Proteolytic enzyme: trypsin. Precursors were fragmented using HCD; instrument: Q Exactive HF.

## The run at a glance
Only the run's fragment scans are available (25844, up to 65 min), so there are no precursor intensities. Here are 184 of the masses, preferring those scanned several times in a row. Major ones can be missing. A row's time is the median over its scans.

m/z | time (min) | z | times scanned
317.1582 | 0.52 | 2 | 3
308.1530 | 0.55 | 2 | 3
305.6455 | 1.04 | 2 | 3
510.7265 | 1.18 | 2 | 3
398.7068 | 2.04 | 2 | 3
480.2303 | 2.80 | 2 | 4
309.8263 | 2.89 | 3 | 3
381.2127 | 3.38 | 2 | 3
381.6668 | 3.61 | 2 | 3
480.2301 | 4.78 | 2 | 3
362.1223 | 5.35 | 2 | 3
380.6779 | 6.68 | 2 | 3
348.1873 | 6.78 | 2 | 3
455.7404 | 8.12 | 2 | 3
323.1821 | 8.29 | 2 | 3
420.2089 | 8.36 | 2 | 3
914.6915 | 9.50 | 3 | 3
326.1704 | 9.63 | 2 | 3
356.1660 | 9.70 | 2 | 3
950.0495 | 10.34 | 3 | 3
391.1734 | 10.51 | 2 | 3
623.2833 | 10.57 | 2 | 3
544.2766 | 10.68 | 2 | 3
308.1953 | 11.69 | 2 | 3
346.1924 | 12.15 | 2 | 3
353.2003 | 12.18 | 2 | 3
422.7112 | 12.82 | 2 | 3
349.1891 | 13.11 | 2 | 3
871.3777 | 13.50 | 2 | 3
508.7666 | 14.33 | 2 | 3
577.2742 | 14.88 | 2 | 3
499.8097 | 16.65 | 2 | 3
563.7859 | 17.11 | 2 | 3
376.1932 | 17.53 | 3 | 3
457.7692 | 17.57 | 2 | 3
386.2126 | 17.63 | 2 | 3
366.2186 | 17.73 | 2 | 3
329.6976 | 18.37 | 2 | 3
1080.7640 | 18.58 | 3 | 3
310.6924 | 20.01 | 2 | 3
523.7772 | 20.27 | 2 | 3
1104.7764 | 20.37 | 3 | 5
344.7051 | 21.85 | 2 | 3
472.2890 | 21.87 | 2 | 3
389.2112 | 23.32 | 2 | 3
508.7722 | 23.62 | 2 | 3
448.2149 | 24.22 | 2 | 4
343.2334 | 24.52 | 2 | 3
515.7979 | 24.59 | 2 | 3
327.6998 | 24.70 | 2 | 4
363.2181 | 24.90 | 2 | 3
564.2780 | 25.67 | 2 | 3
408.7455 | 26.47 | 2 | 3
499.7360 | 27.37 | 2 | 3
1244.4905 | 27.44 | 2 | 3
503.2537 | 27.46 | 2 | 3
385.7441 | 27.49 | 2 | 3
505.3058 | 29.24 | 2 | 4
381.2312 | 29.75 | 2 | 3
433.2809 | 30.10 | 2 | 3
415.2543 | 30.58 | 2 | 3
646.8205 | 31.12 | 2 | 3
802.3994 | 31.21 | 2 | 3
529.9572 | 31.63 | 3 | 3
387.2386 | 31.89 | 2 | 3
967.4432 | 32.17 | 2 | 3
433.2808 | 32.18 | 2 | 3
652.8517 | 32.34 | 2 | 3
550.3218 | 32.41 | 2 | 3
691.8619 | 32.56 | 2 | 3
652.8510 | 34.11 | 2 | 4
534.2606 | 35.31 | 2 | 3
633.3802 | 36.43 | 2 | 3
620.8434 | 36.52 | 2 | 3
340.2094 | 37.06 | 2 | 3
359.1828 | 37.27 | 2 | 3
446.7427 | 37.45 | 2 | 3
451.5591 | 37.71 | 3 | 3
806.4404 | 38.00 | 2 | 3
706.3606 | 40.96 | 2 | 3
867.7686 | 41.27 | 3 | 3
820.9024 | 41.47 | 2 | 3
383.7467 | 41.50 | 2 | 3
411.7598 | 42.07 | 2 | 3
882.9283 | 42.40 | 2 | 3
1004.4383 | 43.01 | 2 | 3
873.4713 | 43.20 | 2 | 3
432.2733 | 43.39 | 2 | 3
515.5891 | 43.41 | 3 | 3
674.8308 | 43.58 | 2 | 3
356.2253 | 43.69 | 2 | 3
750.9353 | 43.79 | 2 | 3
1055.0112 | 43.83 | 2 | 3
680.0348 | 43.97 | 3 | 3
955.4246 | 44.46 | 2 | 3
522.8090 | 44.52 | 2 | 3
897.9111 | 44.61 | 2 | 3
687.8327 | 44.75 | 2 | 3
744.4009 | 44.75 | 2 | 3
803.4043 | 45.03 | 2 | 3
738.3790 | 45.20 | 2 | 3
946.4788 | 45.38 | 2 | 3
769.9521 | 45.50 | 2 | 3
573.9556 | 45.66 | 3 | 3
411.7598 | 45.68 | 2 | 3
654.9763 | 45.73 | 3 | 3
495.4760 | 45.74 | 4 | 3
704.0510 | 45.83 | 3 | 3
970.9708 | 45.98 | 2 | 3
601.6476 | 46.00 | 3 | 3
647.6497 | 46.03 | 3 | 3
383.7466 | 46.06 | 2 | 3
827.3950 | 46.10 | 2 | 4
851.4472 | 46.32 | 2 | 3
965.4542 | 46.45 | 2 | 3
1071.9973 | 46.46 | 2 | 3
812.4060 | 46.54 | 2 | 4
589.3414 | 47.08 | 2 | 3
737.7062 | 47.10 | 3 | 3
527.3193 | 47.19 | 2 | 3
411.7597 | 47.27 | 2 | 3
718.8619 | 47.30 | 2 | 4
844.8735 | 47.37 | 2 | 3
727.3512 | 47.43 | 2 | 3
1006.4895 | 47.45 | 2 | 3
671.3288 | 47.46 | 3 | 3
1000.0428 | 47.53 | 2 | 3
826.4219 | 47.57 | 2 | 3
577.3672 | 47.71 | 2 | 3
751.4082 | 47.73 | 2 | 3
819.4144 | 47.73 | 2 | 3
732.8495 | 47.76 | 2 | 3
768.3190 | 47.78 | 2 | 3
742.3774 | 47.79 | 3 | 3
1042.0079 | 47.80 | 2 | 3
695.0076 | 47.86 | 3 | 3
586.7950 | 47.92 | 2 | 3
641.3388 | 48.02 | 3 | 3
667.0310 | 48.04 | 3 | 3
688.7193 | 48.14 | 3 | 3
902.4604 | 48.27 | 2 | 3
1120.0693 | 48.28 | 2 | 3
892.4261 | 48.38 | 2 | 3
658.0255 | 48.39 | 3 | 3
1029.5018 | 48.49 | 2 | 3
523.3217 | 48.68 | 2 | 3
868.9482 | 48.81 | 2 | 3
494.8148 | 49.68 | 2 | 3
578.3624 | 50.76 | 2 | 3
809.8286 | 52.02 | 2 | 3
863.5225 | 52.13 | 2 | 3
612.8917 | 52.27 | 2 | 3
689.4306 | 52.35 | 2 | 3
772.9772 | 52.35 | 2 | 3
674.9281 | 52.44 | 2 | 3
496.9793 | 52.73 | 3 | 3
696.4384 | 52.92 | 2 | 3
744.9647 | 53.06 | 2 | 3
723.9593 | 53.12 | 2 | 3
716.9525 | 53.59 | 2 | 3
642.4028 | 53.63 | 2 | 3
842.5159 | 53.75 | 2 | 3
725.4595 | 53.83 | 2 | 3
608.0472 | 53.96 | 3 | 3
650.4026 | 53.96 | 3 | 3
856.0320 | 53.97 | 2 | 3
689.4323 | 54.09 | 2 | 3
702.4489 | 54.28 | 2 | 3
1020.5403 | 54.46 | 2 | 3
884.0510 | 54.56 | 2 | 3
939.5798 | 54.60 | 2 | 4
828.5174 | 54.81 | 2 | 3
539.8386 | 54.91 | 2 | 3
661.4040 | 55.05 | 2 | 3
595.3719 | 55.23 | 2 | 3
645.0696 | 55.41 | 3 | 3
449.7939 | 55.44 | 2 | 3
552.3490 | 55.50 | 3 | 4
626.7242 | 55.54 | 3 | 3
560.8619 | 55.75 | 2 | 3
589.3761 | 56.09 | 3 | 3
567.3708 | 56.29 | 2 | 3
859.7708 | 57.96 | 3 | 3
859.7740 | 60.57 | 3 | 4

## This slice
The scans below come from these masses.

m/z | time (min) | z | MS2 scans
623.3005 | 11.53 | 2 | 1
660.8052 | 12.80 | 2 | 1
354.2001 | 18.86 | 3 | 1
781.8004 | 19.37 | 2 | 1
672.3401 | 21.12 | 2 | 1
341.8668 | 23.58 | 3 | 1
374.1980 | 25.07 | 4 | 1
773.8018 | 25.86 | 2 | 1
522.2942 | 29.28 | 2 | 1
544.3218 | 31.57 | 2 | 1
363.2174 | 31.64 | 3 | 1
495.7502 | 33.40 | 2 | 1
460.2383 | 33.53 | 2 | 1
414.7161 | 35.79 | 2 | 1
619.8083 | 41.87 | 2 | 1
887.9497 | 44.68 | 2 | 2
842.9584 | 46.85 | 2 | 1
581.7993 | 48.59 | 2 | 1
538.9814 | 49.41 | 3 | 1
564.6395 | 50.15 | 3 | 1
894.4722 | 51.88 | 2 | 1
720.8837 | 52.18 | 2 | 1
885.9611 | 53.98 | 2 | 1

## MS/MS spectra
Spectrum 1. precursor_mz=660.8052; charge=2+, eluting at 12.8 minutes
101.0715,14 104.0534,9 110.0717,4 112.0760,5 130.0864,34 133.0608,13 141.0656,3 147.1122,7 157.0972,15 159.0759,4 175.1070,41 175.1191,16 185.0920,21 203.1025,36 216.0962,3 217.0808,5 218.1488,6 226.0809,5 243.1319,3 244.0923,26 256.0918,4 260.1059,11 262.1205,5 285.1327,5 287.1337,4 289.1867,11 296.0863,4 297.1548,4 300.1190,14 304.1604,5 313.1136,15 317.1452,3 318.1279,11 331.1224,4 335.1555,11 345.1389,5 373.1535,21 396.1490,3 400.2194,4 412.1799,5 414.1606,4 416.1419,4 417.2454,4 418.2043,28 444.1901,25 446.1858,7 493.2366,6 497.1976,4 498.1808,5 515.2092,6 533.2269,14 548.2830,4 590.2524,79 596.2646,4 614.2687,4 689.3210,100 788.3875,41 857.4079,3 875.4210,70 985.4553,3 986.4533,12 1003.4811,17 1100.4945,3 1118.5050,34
Sequence: TTDQSVVGDNER (high)
What each peak is:
m/z 175.1191: y1
m/z 304.1604: y2
m/z 418.2043: y3
m/z 590.2524: y5
m/z 689.3210: y6
m/z 875.4210: y8
m/z 1003.4811: y9
m/z 1118.5050: y10
m/z 203.1025: b2
m/z 318.1279: b3
m/z 446.1858: b4
m/z 287.1337: y2-NH3
m/z 857.4079: y8-H2O
m/z 986.4533: y9-NH3
m/z 493.2366: y9-H2O^2
m/z 1100.4945: y10-H2O
m/z 185.0920: b2-H2O
m/z 300.1190: b3-H2O
m/z 515.2092: b5-H2O
m/z 175.1070: a2
m/z 157.0972: internal-VG
m/z 216.0962: internal-QS
m/z 217.0808: internal-TD
m/z 244.0923: internal-DQ
m/z 313.1136: internal-DQS-H2O
m/z 331.1224: internal-DQS
m/z 345.1389: internal-TDQ
m/z 416.1419: internal-GDNE
m/z 101.0715: imm. Q

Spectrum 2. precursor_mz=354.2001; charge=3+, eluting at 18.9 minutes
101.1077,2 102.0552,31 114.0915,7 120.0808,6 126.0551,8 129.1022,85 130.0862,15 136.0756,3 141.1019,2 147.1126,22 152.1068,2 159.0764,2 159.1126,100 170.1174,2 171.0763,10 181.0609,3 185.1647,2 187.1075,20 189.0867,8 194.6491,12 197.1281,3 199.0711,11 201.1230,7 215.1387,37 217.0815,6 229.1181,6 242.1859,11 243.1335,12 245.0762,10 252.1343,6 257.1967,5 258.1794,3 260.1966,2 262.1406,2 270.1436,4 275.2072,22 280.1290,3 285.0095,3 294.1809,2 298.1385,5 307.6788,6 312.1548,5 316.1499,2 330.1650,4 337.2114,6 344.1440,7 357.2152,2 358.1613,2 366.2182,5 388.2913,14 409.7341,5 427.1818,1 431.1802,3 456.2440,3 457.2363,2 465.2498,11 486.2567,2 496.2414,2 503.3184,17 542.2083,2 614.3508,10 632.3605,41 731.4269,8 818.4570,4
Sequence: LESVEDLKK (high)
What each peak is:
m/z 147.1126: y1
m/z 275.2072: y2
m/z 388.2913: y3
m/z 194.6491: y3^2
m/z 503.3184: y4
m/z 632.3605: y5
m/z 731.4269: y6
m/z 366.2182: y6^2
m/z 818.4570: y7
m/z 409.7341: y7^2
m/z 243.1335: b2
m/z 330.1650: b3
m/z 129.1022: y1-H2O
m/z 130.0862: y1-NH3
m/z 257.1967: y2-H2O
m/z 258.1794: y2-NH3
m/z 614.3508: y5-H2O
m/z 307.6788: y5-H2O^2
m/z 357.2152: y6-H2O^2
m/z 465.2498: y8-H2O^2
m/z 312.1548: b3-H2O
m/z 215.1387: a2
m/z 298.1385: internal-ESV-H2O
m/z 316.1499: internal-ESV
m/z 344.1440: internal-VED
m/z 358.1613: internal-EDL
m/z 486.2567: internal-EDLK
m/z 101.1077: imm. K
m/z 102.0552: imm. E

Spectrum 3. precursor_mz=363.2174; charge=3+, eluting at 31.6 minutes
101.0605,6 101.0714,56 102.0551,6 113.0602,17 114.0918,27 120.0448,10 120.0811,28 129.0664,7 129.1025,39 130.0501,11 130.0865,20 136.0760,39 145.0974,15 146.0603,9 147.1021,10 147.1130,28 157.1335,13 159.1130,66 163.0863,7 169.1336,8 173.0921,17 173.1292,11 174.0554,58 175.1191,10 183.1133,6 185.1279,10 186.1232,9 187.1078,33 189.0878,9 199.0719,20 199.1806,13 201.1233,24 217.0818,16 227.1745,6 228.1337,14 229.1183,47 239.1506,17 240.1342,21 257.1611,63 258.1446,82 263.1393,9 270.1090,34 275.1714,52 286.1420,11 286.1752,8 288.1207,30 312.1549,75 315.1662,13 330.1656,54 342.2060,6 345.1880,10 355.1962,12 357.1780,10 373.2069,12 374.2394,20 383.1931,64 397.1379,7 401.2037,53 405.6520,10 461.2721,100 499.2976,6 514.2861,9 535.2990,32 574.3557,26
Sequence: LDTAIISVQK (high)
What each peak is:
m/z 147.1130: y1
m/z 275.1714: y2
m/z 374.2394: y3
m/z 461.2721: y4
m/z 574.3557: y5
m/z 229.1183: b2
m/z 330.1656: b3
m/z 401.2037: b4
m/z 514.2861: b5
m/z 129.1025: y1-H2O
m/z 130.0865: y1-NH3
m/z 257.1611: y2-H2O
m/z 258.1446: y2-NH3
m/z 312.1549: b3-H2O
m/z 383.1931: b4-H2O
m/z 201.1233: a2
m/z 373.2069: a4
m/z 145.0974: internal-TA-CO
m/z 157.1335: internal-AI-CO
m/z 159.1130: internal-SV-CO
m/z 173.0921: internal-TA
m/z 185.1279: internal-AI
m/z 187.1078: internal-SV
m/z 189.0878: internal-DT-CO
m/z 199.0719: internal-DT-H2O
m/z 199.1806: internal-II-CO
m/z 217.0818: internal-DT
m/z 227.1745: internal-II
m/z 228.1337: internal-VQ
m/z 270.1090: internal-DTA-H2O
m/z 286.1752: internal-TAI
m/z 288.1207: internal-DTA
m/z 315.1662: internal-SVQ
m/z 101.0714: imm. Q

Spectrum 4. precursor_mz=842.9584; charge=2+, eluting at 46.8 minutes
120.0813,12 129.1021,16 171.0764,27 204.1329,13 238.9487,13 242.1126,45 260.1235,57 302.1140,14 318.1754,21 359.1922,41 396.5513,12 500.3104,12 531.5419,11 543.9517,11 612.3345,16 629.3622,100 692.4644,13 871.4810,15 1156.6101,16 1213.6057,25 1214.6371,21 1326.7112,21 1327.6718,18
Sequence: STAVLGGEVEIPTLNGK (fairly high)
What each peak is:
m/z 204.1329: y2
m/z 318.1754: y3
m/z 629.3622: y6
m/z 871.4810: y8
m/z 1156.6101: y11
m/z 1326.7112: y13
m/z 260.1235: b3
m/z 359.1922: b4
m/z 129.1021: y1-H2O
m/z 612.3345: y6-NH3
m/z 171.0764: b2-H2O
m/z 242.1126: b3-H2O

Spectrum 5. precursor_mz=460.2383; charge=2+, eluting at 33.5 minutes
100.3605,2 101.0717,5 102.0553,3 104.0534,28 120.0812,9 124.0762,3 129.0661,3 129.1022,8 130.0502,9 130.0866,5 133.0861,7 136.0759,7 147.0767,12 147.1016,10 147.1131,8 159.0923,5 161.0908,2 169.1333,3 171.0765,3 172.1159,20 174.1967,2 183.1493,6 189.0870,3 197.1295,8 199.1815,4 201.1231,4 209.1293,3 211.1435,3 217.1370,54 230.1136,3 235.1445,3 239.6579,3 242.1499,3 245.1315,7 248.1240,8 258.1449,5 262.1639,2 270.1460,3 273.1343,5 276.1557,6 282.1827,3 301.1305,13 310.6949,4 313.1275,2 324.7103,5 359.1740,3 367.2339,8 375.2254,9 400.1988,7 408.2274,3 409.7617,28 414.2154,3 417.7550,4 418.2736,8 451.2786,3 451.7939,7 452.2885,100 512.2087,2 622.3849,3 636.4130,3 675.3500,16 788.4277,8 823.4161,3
Sequence: MINWVEK (high)
What each peak is:
m/z 147.1131: y1
m/z 276.1557: y2
m/z 375.2254: y3
m/z 675.3500: y5
m/z 788.4277: y6
m/z 245.1315: b2
m/z 359.1740: b3
m/z 129.1022: y1-H2O
m/z 130.0866: y1-NH3
m/z 258.1449: y2-H2O
m/z 217.1370: a2
m/z 400.1988: internal-NWV
m/z 414.2154: internal-INW
m/z 102.0553: imm. E
m/z 104.0534: imm. M
m/z 159.0923: imm. W

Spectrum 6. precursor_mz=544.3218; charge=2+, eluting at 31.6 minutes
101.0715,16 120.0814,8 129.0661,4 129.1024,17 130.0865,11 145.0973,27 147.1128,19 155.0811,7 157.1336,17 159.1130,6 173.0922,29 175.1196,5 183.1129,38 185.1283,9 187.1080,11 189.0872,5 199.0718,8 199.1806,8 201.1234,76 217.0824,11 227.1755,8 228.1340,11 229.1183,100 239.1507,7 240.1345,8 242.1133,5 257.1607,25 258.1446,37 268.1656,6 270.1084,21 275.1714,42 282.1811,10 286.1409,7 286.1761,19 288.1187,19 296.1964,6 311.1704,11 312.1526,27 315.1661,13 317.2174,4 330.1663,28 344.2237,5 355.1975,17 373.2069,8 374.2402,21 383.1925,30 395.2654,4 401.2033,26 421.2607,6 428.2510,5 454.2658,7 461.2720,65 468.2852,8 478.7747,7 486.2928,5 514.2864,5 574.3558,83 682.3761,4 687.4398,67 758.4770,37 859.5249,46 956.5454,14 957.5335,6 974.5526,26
The same neutral mass as scan 3, in a different charge state and at about the same time. Recurring here: that scan's b3, b4, b5, y1, y2, y3, y4 and y5.
Sequence: LDTAIISVQK (high)
What each peak is:
m/z 147.1128: y1
m/z 275.1714: y2
m/z 374.2402: y3
m/z 461.2720: y4
m/z 574.3558: y5
m/z 687.4398: y6
m/z 344.2237: y6^2
m/z 758.4770: y7
m/z 859.5249: y8
m/z 974.5526: y9
m/z 229.1183: b2
m/z 330.1663: b3
m/z 401.2033: b4
m/z 514.2864: b5
m/z 129.1024: y1-H2O
m/z 130.0865: y1-NH3
m/z 257.1607: y2-H2O
m/z 258.1446: y2-NH3
m/z 421.2607: y8-H2O^2
m/z 956.5454: y9-H2O
m/z 957.5335: y9-NH3
m/z 478.7747: y9-H2O^2
m/z 312.1526: b3-H2O
m/z 383.1925: b4-H2O
m/z 201.1234: a2
m/z 373.2069: a4
m/z 486.2928: a5
m/z 145.0973: internal-TA-CO
m/z 155.0811: internal-TA-H2O
m/z 157.1336: internal-AI-CO
m/z 159.1130: internal-SV-CO
m/z 173.0922: internal-TA
m/z 185.1283: internal-AI
m/z 187.1080: internal-SV
m/z 189.0872: internal-DT-CO
m/z 199.0718: internal-DT-H2O
m/z 199.1806: internal-II-CO
m/z 217.0824: internal-DT
m/z 227.1755: internal-II
m/z 228.1340: internal-VQ
m/z 268.1656: internal-TAI-H2O
m/z 270.1084: internal-DTA-H2O
m/z 286.1761: internal-TAI
m/z 288.1187: internal-DTA
m/z 315.1661: internal-SVQ
m/z 428.2510: internal-ISVQ
m/z 101.0715: imm. Q

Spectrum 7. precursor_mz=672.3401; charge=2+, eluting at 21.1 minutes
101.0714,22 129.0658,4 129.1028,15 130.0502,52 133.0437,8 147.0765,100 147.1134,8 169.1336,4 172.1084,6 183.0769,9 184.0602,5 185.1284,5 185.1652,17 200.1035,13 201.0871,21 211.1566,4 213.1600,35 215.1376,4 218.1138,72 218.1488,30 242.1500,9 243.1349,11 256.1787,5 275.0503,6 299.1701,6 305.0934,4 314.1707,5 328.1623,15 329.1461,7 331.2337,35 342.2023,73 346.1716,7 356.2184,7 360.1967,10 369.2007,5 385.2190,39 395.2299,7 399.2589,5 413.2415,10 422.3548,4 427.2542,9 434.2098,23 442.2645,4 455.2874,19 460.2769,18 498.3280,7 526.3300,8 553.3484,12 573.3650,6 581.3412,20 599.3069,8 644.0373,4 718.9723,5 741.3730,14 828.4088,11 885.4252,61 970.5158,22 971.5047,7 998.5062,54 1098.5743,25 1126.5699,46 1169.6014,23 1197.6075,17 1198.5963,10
Sequence: RVEPVC[Carbamidomethyl]SGLQAQ (high)
What each peak is:
m/z 147.0765: y1
m/z 218.1138: y2
m/z 346.1716: y3
m/z 256.1787: b2
m/z 385.2190: b3
m/z 581.3412: b5
m/z 741.3730: b6
m/z 828.4088: b7
m/z 885.4252: b8
m/z 998.5062: b9
m/z 1126.5699: b10
m/z 1197.6075: b11
m/z 599.3069: b11^2
m/z 129.0658: y1-H2O
m/z 130.0502: y1-NH3
m/z 200.1035: y2-H2O
m/z 201.0871: y2-NH3
m/z 328.1623: y3-H2O
m/z 329.1461: y3-NH3
m/z 434.2098: b8-H2O^2
m/z 553.3484: a5
m/z 970.5158: a9
m/z 1098.5743: a10
m/z 242.1500: internal-LQ
m/z 299.1701: internal-GLQ
m/z 305.0934: internal-C[Carbamidomethyl]SG
m/z 101.0714: imm. Q
m/z 133.0437: imm. C(cam)

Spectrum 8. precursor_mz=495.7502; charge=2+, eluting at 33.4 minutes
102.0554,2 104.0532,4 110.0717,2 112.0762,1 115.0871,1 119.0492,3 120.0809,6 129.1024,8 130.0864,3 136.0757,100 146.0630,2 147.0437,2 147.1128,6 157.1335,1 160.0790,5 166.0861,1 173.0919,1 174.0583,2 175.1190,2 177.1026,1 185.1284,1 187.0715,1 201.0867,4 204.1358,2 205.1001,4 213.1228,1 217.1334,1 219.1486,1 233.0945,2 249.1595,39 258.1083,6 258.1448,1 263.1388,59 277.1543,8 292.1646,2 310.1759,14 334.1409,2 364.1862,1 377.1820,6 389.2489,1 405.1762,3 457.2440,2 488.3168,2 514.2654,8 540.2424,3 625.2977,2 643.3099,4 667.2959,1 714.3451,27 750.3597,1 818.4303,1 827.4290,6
Sequence: YLAEGFYK (high)
What each peak is:
m/z 147.1128: y1
m/z 310.1759: y2
m/z 457.2440: y3
m/z 514.2654: y4
m/z 643.3099: y5
m/z 714.3451: y6
m/z 827.4290: y7
m/z 277.1543: b2
m/z 129.1024: y1-H2O
m/z 130.0864: y1-NH3
m/z 292.1646: y2-H2O
m/z 625.2977: y5-H2O
m/z 249.1595: a2
m/z 157.1335: internal-LA-CO
m/z 173.0919: internal-AE-CO
m/z 185.1284: internal-LA
m/z 187.0715: internal-EG
m/z 201.0867: internal-AE
m/z 258.1083: internal-AEG
m/z 334.1409: internal-EGF
m/z 405.1762: internal-AEGF
m/z 102.0554: imm. E
m/z 120.0809: imm. F
m/z 136.0757: imm. Y

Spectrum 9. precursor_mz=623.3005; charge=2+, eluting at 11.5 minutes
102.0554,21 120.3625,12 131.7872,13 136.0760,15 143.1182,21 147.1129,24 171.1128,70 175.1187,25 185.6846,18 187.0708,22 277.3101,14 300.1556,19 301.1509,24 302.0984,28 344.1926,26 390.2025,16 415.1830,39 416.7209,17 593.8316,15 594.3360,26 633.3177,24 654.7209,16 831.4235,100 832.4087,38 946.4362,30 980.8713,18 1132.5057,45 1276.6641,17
Sequence: IGEDPTTQQEK (fairly high)
What each peak is:
m/z 147.1129: y1
m/z 633.3177: y5
m/z 831.4235: y7
m/z 946.4362: y8
m/z 1132.5057: y10
m/z 171.1128: b2
m/z 300.1556: b3
m/z 415.1830: b4
m/z 143.1182: a2
m/z 187.0708: internal-GE
m/z 302.0984: internal-GED
m/z 102.0554: imm. E

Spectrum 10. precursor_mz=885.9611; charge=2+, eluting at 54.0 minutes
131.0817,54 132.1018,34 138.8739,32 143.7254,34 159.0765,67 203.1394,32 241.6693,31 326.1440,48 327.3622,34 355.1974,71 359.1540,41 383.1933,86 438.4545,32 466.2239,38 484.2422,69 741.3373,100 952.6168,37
Sequence: [Gln->pyro-Glu]-QSAITQEITEIVGGASAL (fairly high)
What each peak is:
m/z 132.1018: y1
m/z 203.1394: y2
m/z 383.1933: b4
m/z 484.2422: b5
m/z 741.3373: b7
m/z 466.2239: b5-H2O
m/z 355.1974: a4
m/z 131.0817: internal-SA-CO
m/z 159.0765: internal-SA
m/z 359.1540: internal-TQE

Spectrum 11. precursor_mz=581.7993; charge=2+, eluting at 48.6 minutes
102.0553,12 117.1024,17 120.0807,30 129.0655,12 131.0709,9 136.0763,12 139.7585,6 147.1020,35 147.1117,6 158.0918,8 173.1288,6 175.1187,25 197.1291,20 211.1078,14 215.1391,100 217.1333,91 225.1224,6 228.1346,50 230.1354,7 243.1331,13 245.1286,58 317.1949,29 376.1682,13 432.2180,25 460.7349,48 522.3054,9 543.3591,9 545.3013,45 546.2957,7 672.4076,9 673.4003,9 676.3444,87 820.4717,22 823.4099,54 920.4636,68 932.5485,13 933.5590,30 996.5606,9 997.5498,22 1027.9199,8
Sequence: EIPFMLDAAR (high)
What each peak is:
m/z 175.1187: y1
m/z 317.1949: y3
m/z 432.2180: y4
m/z 545.3013: y5
m/z 676.3444: y6
m/z 823.4099: y7
m/z 920.4636: y8
m/z 460.7349: y8^2
m/z 243.1331: b2
m/z 158.0918: y1-NH3
m/z 225.1224: b2-H2O
m/z 102.0553: a1
m/z 215.1391: a2
m/z 217.1333: internal-PF-CO
m/z 245.1286: internal-PF
m/z 376.1682: internal-PFM
m/z 120.0807: imm. F

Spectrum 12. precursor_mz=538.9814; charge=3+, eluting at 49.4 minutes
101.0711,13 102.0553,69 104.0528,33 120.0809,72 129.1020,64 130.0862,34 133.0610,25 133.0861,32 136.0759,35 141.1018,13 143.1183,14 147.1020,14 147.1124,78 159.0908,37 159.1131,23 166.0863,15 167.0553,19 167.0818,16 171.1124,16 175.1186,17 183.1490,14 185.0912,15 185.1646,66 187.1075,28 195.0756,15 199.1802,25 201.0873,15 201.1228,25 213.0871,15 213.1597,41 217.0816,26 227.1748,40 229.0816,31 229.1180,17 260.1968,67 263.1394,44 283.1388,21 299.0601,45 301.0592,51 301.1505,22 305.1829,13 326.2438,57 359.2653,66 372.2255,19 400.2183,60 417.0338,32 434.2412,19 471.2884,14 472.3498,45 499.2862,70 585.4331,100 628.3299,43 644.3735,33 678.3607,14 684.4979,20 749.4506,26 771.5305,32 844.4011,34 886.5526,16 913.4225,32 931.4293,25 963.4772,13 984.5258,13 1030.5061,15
Sequence: KGDVVETDSVLIVLK (high)
What each peak is:
m/z 147.1124: y1
m/z 260.1968: y2
m/z 359.2653: y3
m/z 472.3498: y4
m/z 585.4331: y5
m/z 684.4979: y6
m/z 771.5305: y7
m/z 886.5526: y8
m/z 301.1505: b3
m/z 400.2183: b4
m/z 499.2862: b5
m/z 628.3299: b6
m/z 844.4011: b8
m/z 931.4293: b9
m/z 1030.5061: b10
m/z 129.1020: y1-H2O
m/z 130.0862: y1-NH3
m/z 283.1388: b3-H2O
m/z 913.4225: b9-H2O
m/z 372.2255: a4
m/z 471.2884: a5
m/z 326.2438: internal-VLI
m/z 102.0553: imm. E

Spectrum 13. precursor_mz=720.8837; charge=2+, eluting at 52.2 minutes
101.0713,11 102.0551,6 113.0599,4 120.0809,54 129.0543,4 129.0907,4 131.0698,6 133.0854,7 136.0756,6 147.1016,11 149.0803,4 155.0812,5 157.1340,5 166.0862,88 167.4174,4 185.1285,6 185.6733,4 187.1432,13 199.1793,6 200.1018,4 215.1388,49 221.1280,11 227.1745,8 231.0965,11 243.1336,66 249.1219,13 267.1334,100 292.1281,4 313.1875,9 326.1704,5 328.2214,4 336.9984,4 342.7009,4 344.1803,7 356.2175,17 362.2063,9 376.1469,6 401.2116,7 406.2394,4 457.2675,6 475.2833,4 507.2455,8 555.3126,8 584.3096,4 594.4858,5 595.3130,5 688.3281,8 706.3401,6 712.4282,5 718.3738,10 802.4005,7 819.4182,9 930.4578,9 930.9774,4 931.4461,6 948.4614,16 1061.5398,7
Sequence: LELAQYTELLTF (high)
What each peak is:
m/z 166.0862: y1
m/z 267.1334: y2
m/z 243.1336: b2
m/z 356.2175: b3
m/z 555.3126: b5
m/z 718.3738: b6
m/z 819.4182: b7
m/z 948.4614: b8
m/z 1061.5398: b9
m/z 249.1219: y2-H2O
m/z 362.2063: y3-H2O
m/z 802.4005: b7-NH3
m/z 930.4578: b8-H2O
m/z 931.4461: b8-NH3
m/z 215.1388: a2
m/z 328.2214: a3
m/z 157.1340: internal-LA-CO
m/z 185.1285: internal-LA
m/z 199.1793: internal-LL-CO
m/z 200.1018: internal-AQ
m/z 227.1745: internal-LL
m/z 231.0965: internal-TE
m/z 292.1281: internal-QY
m/z 313.1875: internal-LAQ
m/z 326.1704: internal-TEL-H2O
m/z 344.1803: internal-TEL
m/z 457.2675: internal-TELL
m/z 507.2455: internal-YTEL
m/z 101.0713: imm. Q
m/z 102.0551: imm. E
m/z 120.0809: imm. F
m/z 136.0756: imm. Y

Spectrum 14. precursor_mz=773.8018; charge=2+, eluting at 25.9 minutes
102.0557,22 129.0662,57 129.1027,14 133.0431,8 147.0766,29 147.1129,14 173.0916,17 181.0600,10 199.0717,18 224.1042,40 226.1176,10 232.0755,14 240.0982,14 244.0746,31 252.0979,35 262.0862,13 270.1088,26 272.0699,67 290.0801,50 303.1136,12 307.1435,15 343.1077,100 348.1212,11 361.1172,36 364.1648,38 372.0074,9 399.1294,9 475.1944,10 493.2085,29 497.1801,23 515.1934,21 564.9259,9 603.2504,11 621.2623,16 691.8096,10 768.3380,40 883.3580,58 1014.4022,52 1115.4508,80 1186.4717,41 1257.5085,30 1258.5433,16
Sequence: EC[Carbamidomethyl]AATMDFQEGC[Carbamidomethyl]K (high)
What each peak is:
m/z 147.1129: y1
m/z 307.1435: y2
m/z 364.1648: y3
m/z 493.2085: y4
m/z 621.2623: y5
m/z 768.3380: y6
m/z 883.3580: y7
m/z 1014.4022: y8
m/z 1115.4508: y9
m/z 290.0801: b2
m/z 361.1172: b3
m/z 129.1027: y1-H2O
m/z 475.1944: y4-H2O
m/z 603.2504: y5-H2O
m/z 272.0699: b2-H2O
m/z 343.1077: b3-H2O
m/z 515.1934: b5-H2O
m/z 102.0557: a1
m/z 262.0862: a2
m/z 173.0916: internal-AT
m/z 232.0755: internal-C[Carbamidomethyl]A
m/z 303.1136: internal-C[Carbamidomethyl]AA
m/z 348.1212: internal-TMD
m/z 133.0431: imm. C(cam)

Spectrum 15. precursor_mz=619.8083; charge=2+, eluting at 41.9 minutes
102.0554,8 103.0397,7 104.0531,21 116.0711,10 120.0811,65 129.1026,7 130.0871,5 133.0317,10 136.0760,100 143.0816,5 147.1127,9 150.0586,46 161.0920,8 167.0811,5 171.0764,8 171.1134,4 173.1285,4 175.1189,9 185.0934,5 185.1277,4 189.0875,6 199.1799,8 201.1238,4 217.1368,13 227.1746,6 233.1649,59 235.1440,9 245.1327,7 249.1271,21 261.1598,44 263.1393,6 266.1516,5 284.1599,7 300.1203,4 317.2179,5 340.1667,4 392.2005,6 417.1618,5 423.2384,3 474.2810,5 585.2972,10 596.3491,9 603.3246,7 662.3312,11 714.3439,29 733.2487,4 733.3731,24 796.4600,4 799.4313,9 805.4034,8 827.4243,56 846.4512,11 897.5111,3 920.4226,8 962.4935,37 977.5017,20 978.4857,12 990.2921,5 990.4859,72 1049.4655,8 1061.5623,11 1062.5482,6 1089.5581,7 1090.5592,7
Sequence: ALREDELYVM (high)
What each peak is:
m/z 150.0586: y1
m/z 249.1271: y2
m/z 185.1277: b2
m/z 585.2972: b5
m/z 714.3439: b6
m/z 827.4243: b7
m/z 990.4859: b8
m/z 1089.5581: b9
m/z 799.4313: a7
m/z 962.4935: a8
m/z 1061.5623: a9
m/z 102.0554: imm. E
m/z 104.0531: imm. M
m/z 136.0760: imm. Y
m/z 1090.5592: b9 iso1

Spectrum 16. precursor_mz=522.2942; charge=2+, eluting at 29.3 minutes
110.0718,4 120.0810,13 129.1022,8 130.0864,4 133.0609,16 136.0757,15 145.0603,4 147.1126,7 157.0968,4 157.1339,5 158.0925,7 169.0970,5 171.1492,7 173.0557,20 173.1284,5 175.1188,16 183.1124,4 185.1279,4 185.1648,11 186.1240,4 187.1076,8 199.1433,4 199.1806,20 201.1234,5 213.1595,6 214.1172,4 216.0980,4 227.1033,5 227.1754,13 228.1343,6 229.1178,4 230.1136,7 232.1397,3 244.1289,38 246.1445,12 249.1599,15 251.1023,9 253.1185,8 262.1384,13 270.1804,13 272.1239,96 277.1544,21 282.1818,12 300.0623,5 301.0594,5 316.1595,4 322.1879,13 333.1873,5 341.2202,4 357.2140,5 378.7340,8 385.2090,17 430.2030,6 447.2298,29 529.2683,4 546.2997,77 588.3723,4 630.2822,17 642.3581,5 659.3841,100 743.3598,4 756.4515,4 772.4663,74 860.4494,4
Sequence: DGVILVNTGR (high)
What each peak is:
m/z 175.1188: y1
m/z 232.1397: y2
m/z 333.1873: y3
m/z 447.2298: y4
m/z 546.2997: y5
m/z 659.3841: y6
m/z 772.4663: y7
m/z 173.0557: b2
m/z 272.1239: b3
m/z 385.2090: b4
m/z 158.0925: y1-NH3
m/z 316.1595: y3-NH3
m/z 430.2030: y4-NH3
m/z 529.2683: y5-NH3
m/z 642.3581: y6-NH3
m/z 145.0603: a2
m/z 244.1289: a3
m/z 357.2140: a4
m/z 129.1022: internal-GV-CO
m/z 157.0968: internal-GV
m/z 185.1648: internal-VI-CO
m/z 186.1240: internal-VN-CO
m/z 199.1806: internal-IL-CO
m/z 213.1595: internal-VI
m/z 214.1172: internal-VN
m/z 216.0980: internal-NT
m/z 227.1754: internal-IL
m/z 270.1804: internal-GVI

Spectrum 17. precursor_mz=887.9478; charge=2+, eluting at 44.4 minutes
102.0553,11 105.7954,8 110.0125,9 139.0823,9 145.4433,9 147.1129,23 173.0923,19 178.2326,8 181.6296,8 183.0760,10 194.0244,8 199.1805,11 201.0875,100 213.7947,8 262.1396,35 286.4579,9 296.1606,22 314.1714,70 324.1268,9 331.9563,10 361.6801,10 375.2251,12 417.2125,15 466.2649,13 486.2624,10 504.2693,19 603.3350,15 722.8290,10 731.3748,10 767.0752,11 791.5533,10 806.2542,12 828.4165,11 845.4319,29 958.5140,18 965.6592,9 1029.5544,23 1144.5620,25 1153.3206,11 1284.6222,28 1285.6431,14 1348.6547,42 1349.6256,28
Sequence: EALLGM[Oxidation]DALNQVEIDK (high)
What each peak is:
m/z 147.1129: y1
m/z 262.1396: y2
m/z 375.2251: y3
m/z 504.2693: y4
m/z 603.3350: y5
m/z 845.4319: y7
m/z 958.5140: y8
m/z 1029.5544: y9
m/z 1144.5620: y10
m/z 1348.6547: y12
m/z 731.3748: y13^2
m/z 201.0875: b2
m/z 314.1714: b3
m/z 486.2624: y4-H2O
m/z 828.4165: y7-NH3
m/z 183.0760: b2-H2O
m/z 296.1606: b3-H2O
m/z 466.2649: b5-H2O
m/z 102.0553: a1
m/z 173.0923: a2

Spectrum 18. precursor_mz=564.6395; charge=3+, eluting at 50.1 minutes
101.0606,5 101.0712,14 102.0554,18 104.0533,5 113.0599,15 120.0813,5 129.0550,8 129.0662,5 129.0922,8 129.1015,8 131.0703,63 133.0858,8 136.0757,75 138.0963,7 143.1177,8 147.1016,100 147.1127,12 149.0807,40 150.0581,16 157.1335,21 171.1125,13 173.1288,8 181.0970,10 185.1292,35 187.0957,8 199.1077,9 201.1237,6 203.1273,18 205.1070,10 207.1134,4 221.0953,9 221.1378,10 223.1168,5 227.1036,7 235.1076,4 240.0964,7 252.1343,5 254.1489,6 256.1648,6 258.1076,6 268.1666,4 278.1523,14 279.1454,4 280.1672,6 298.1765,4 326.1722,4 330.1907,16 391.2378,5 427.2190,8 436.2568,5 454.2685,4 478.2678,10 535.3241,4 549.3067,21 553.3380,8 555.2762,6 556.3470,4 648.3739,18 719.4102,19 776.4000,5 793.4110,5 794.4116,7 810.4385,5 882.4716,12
Sequence: LAAPTVEQYAVASLMK (high)
What each peak is:
m/z 147.1127: y1
m/z 278.1523: y2
m/z 391.2378: y3
m/z 478.2678: y4
m/z 549.3067: y5
m/z 648.3739: y6
m/z 719.4102: y7
m/z 882.4716: y8
m/z 185.1292: b2
m/z 256.1648: b3
m/z 454.2685: b5
m/z 553.3380: b6
m/z 810.4385: b8
m/z 129.1015: y1-H2O
m/z 436.2568: b5-H2O
m/z 535.3241: b6-H2O
m/z 793.4110: b8-NH3
m/z 157.1335: a2
m/z 280.1672: internal-PTV-H2O
m/z 298.1765: internal-PTV
m/z 427.2190: internal-PTVE
m/z 555.2762: internal-PTVEQ
m/z 101.0712: imm. Q
m/z 102.0554: imm. E
m/z 104.0533: imm. M
m/z 136.0757: imm. Y

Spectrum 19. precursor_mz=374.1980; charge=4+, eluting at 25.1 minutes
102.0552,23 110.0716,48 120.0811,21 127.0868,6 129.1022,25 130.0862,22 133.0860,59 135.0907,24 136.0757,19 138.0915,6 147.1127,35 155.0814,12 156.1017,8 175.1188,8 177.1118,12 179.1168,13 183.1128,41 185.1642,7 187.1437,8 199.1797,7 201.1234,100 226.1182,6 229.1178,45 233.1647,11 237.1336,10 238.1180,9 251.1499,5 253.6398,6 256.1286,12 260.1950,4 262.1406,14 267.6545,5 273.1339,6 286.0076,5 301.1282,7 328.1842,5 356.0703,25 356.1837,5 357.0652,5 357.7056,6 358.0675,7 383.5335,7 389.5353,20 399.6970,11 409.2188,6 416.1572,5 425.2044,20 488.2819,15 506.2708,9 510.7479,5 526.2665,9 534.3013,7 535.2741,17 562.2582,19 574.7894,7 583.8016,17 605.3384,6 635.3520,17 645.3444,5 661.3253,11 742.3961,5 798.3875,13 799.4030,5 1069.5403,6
Sequence: VEVPGTIHVHYDK (high)
What each peak is:
m/z 147.1127: y1
m/z 262.1406: y2
m/z 425.2044: y3
m/z 562.2582: y4
m/z 661.3253: y5
m/z 798.3875: y6
m/z 399.6970: y6^2
m/z 1069.5403: y9
m/z 535.2741: y9^2
m/z 583.8016: y10^2
m/z 389.5353: y10^3
m/z 229.1178: b2
m/z 328.1842: b3
m/z 129.1022: y1-H2O
m/z 130.0862: y1-NH3
m/z 526.2665: y9-H2O^2
m/z 574.7894: y10-H2O^2
m/z 201.1234: a2
m/z 127.0868: internal-PG-CO
m/z 155.0814: internal-PG
m/z 237.1336: internal-HV
m/z 238.1180: internal-PGT-H2O
m/z 251.1499: internal-IH
m/z 256.1286: internal-PGT
m/z 273.1339: internal-HY-CO
m/z 301.1282: internal-HY
m/z 409.2188: internal-GTIH
m/z 416.1572: internal-HYD
m/z 506.2708: internal-PGTIH
m/z 605.3384: internal-PGTIHV
m/z 102.0552: imm. E
m/z 110.0716: imm. H
m/z 136.0757: imm. Y

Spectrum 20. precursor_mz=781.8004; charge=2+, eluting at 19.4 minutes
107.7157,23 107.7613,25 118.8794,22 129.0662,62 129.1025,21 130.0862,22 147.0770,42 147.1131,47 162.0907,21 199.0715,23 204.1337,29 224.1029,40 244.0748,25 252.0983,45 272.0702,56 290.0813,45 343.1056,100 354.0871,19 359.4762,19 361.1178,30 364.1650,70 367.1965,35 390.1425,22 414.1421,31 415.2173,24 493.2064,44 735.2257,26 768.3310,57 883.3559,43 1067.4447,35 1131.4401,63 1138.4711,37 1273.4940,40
Compared with scan 14, this peptide measures about 16.00 Da heavier. Shared peaks include that scan's b2, b3, y1, y3, y4, y6 and y7. Moved by the same mass: that scan's y9 to 1131.4401.
Sequence: EC[Carbamidomethyl]AATM[Oxidation]DFQEGC[Carbamidomethyl]K (high)
What each peak is:
m/z 147.1131: y1
m/z 364.1650: y3
m/z 493.2064: y4
m/z 768.3310: y6
m/z 883.3559: y7
m/z 1131.4401: y9
m/z 1273.4940: y11
m/z 290.0813: b2
m/z 361.1178: b3
m/z 129.1025: y1-H2O
m/z 130.0862: y1-NH3
m/z 1067.4447: y9-CH4SO
m/z 272.0702: b2-H2O
m/z 343.1056: b3-H2O
m/z 414.1421: b4-H2O

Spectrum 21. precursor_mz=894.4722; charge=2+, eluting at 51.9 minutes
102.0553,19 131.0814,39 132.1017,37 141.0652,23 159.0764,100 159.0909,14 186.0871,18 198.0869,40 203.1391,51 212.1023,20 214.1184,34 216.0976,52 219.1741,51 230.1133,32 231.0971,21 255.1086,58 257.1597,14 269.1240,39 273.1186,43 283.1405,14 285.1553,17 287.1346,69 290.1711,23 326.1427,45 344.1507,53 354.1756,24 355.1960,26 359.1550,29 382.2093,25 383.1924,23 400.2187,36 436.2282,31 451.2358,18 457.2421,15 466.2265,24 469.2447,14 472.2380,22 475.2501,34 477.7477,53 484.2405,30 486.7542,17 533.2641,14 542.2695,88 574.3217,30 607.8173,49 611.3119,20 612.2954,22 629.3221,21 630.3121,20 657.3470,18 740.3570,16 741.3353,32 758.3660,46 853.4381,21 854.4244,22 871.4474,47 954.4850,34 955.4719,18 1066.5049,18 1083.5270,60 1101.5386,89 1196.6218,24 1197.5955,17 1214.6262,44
Relative to scan 10, the neutral mass is about 17.02 Da heavier. The peaks in common include that scan's y1 and y2. Moved by the same mass: that scan's b4 to 400.2187, b7 to 758.3660.
Sequence: QSAITQEITEIVGGASAL (high)
What each peak is:
m/z 132.1017: y1
m/z 203.1391: y2
m/z 290.1711: y3
m/z 475.2501: y6
m/z 574.3217: y7
m/z 216.0976: b2
m/z 287.1346: b3
m/z 400.2187: b4
m/z 629.3221: b6
m/z 758.3660: b7
m/z 871.4474: b8
m/z 1101.5386: b10
m/z 1214.6262: b11
m/z 457.2421: y6-H2O
m/z 198.0869: b2-H2O
m/z 269.1240: b3-H2O
m/z 382.2093: b4-H2O
m/z 383.1924: b4-NH3
m/z 484.2405: b5-NH3
m/z 611.3119: b6-H2O
m/z 612.2954: b6-NH3
m/z 740.3570: b7-H2O
m/z 741.3353: b7-NH3
m/z 853.4381: b8-H2O
m/z 854.4244: b8-NH3
m/z 954.4850: b9-H2O
m/z 955.4719: b9-NH3
m/z 1083.5270: b10-H2O
m/z 1196.6218: b11-H2O
m/z 1197.5955: b11-NH3
m/z 131.0814: internal-SA-CO
m/z 141.0652: internal-SA-H2O
m/z 159.0764: internal-SA
m/z 186.0871: internal-GGA
m/z 212.1023: internal-TQ-H2O
m/z 214.1184: internal-VGG
m/z 230.1133: internal-TQ
m/z 231.0971: internal-TE
m/z 273.1186: internal-GGAS
m/z 285.1553: internal-VGGA
m/z 359.1550: internal-TQE
m/z 472.2380: internal-ITQE
m/z 102.0553: imm. E

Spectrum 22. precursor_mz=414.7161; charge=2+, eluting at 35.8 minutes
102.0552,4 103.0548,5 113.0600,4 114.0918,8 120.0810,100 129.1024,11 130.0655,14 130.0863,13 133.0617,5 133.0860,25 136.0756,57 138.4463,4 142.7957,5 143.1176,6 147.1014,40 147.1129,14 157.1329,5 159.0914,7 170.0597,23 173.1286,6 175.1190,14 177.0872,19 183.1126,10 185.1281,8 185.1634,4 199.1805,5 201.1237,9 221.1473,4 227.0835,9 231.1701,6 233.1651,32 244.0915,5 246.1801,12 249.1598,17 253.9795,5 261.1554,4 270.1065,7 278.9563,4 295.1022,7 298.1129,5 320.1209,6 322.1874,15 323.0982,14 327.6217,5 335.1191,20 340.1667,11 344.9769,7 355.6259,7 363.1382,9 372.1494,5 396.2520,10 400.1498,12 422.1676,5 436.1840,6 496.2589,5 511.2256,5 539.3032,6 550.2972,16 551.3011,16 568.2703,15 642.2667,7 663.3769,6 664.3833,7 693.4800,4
Sequence: unassigned

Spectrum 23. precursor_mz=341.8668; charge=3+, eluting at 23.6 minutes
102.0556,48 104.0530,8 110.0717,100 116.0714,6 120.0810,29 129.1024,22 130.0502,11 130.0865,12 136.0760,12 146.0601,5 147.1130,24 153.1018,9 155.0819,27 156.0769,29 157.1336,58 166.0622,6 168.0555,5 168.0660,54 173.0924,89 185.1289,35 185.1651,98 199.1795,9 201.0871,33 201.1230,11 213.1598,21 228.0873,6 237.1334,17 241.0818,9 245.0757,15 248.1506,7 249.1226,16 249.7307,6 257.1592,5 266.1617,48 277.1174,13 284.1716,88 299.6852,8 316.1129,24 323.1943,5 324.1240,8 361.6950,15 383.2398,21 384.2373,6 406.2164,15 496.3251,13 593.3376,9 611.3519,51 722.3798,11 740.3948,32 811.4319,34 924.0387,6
Sequence: VLAEDLVHK (high)
What each peak is:
m/z 147.1130: y1
m/z 284.1716: y2
m/z 383.2398: y3
m/z 496.3251: y4
m/z 611.3519: y5
m/z 740.3948: y6
m/z 811.4319: y7
m/z 406.2164: y7^2
m/z 213.1598: b2
m/z 129.1024: y1-H2O
m/z 130.0865: y1-NH3
m/z 266.1617: y2-H2O
m/z 593.3376: y5-H2O
m/z 722.3798: y6-H2O
m/z 361.6950: y6-H2O^2
m/z 185.1651: a2
m/z 157.1336: internal-LA-CO
m/z 173.0924: internal-AE-CO
m/z 185.1289: internal-LA
m/z 201.0871: internal-AE
m/z 237.1334: internal-VH
m/z 245.0757: internal-ED
m/z 316.1129: internal-AED
m/z 102.0556: imm. E
m/z 110.0717: imm. H

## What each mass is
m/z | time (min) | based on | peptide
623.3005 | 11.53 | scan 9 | IGEDPTTQQEK
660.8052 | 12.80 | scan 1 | TTDQSVVGDNER
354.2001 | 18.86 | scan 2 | LESVEDLKK
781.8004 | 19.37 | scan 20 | EC[Carbamidomethyl]AATM[Oxidation]DFQEGC[Carbamidomethyl]K
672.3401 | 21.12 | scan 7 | RVEPVC[Carbamidomethyl]SGLQAQ
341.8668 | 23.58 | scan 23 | VLAEDLVHK
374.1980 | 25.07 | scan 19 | VEVPGTIHVHYDK
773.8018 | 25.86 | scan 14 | EC[Carbamidomethyl]AATMDFQEGC[Carbamidomethyl]K
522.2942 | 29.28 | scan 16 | DGVILVNTGR
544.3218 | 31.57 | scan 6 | LDTAIISVQK
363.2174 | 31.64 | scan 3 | LDTAIISVQK
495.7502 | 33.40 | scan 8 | YLAEGFYK
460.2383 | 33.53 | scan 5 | MINWVEK
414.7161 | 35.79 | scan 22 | not assigned
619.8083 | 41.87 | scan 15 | ALREDELYVM
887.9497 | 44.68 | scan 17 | EALLGM[Oxidation]DALNQVEIDK
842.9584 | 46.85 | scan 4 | STAVLGGEVEIPTLNGK
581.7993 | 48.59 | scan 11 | EIPFMLDAAR
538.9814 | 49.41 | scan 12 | KGDVVETDSVLIVLK
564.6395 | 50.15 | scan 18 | LAAPTVEQYAVASLMK
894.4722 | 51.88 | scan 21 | QSAITQEITEIVGGASAL
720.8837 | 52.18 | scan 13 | LELAQYTELLTF
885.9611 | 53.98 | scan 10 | [Gln->pyro-Glu]-QSAITQEITEIVGGASAL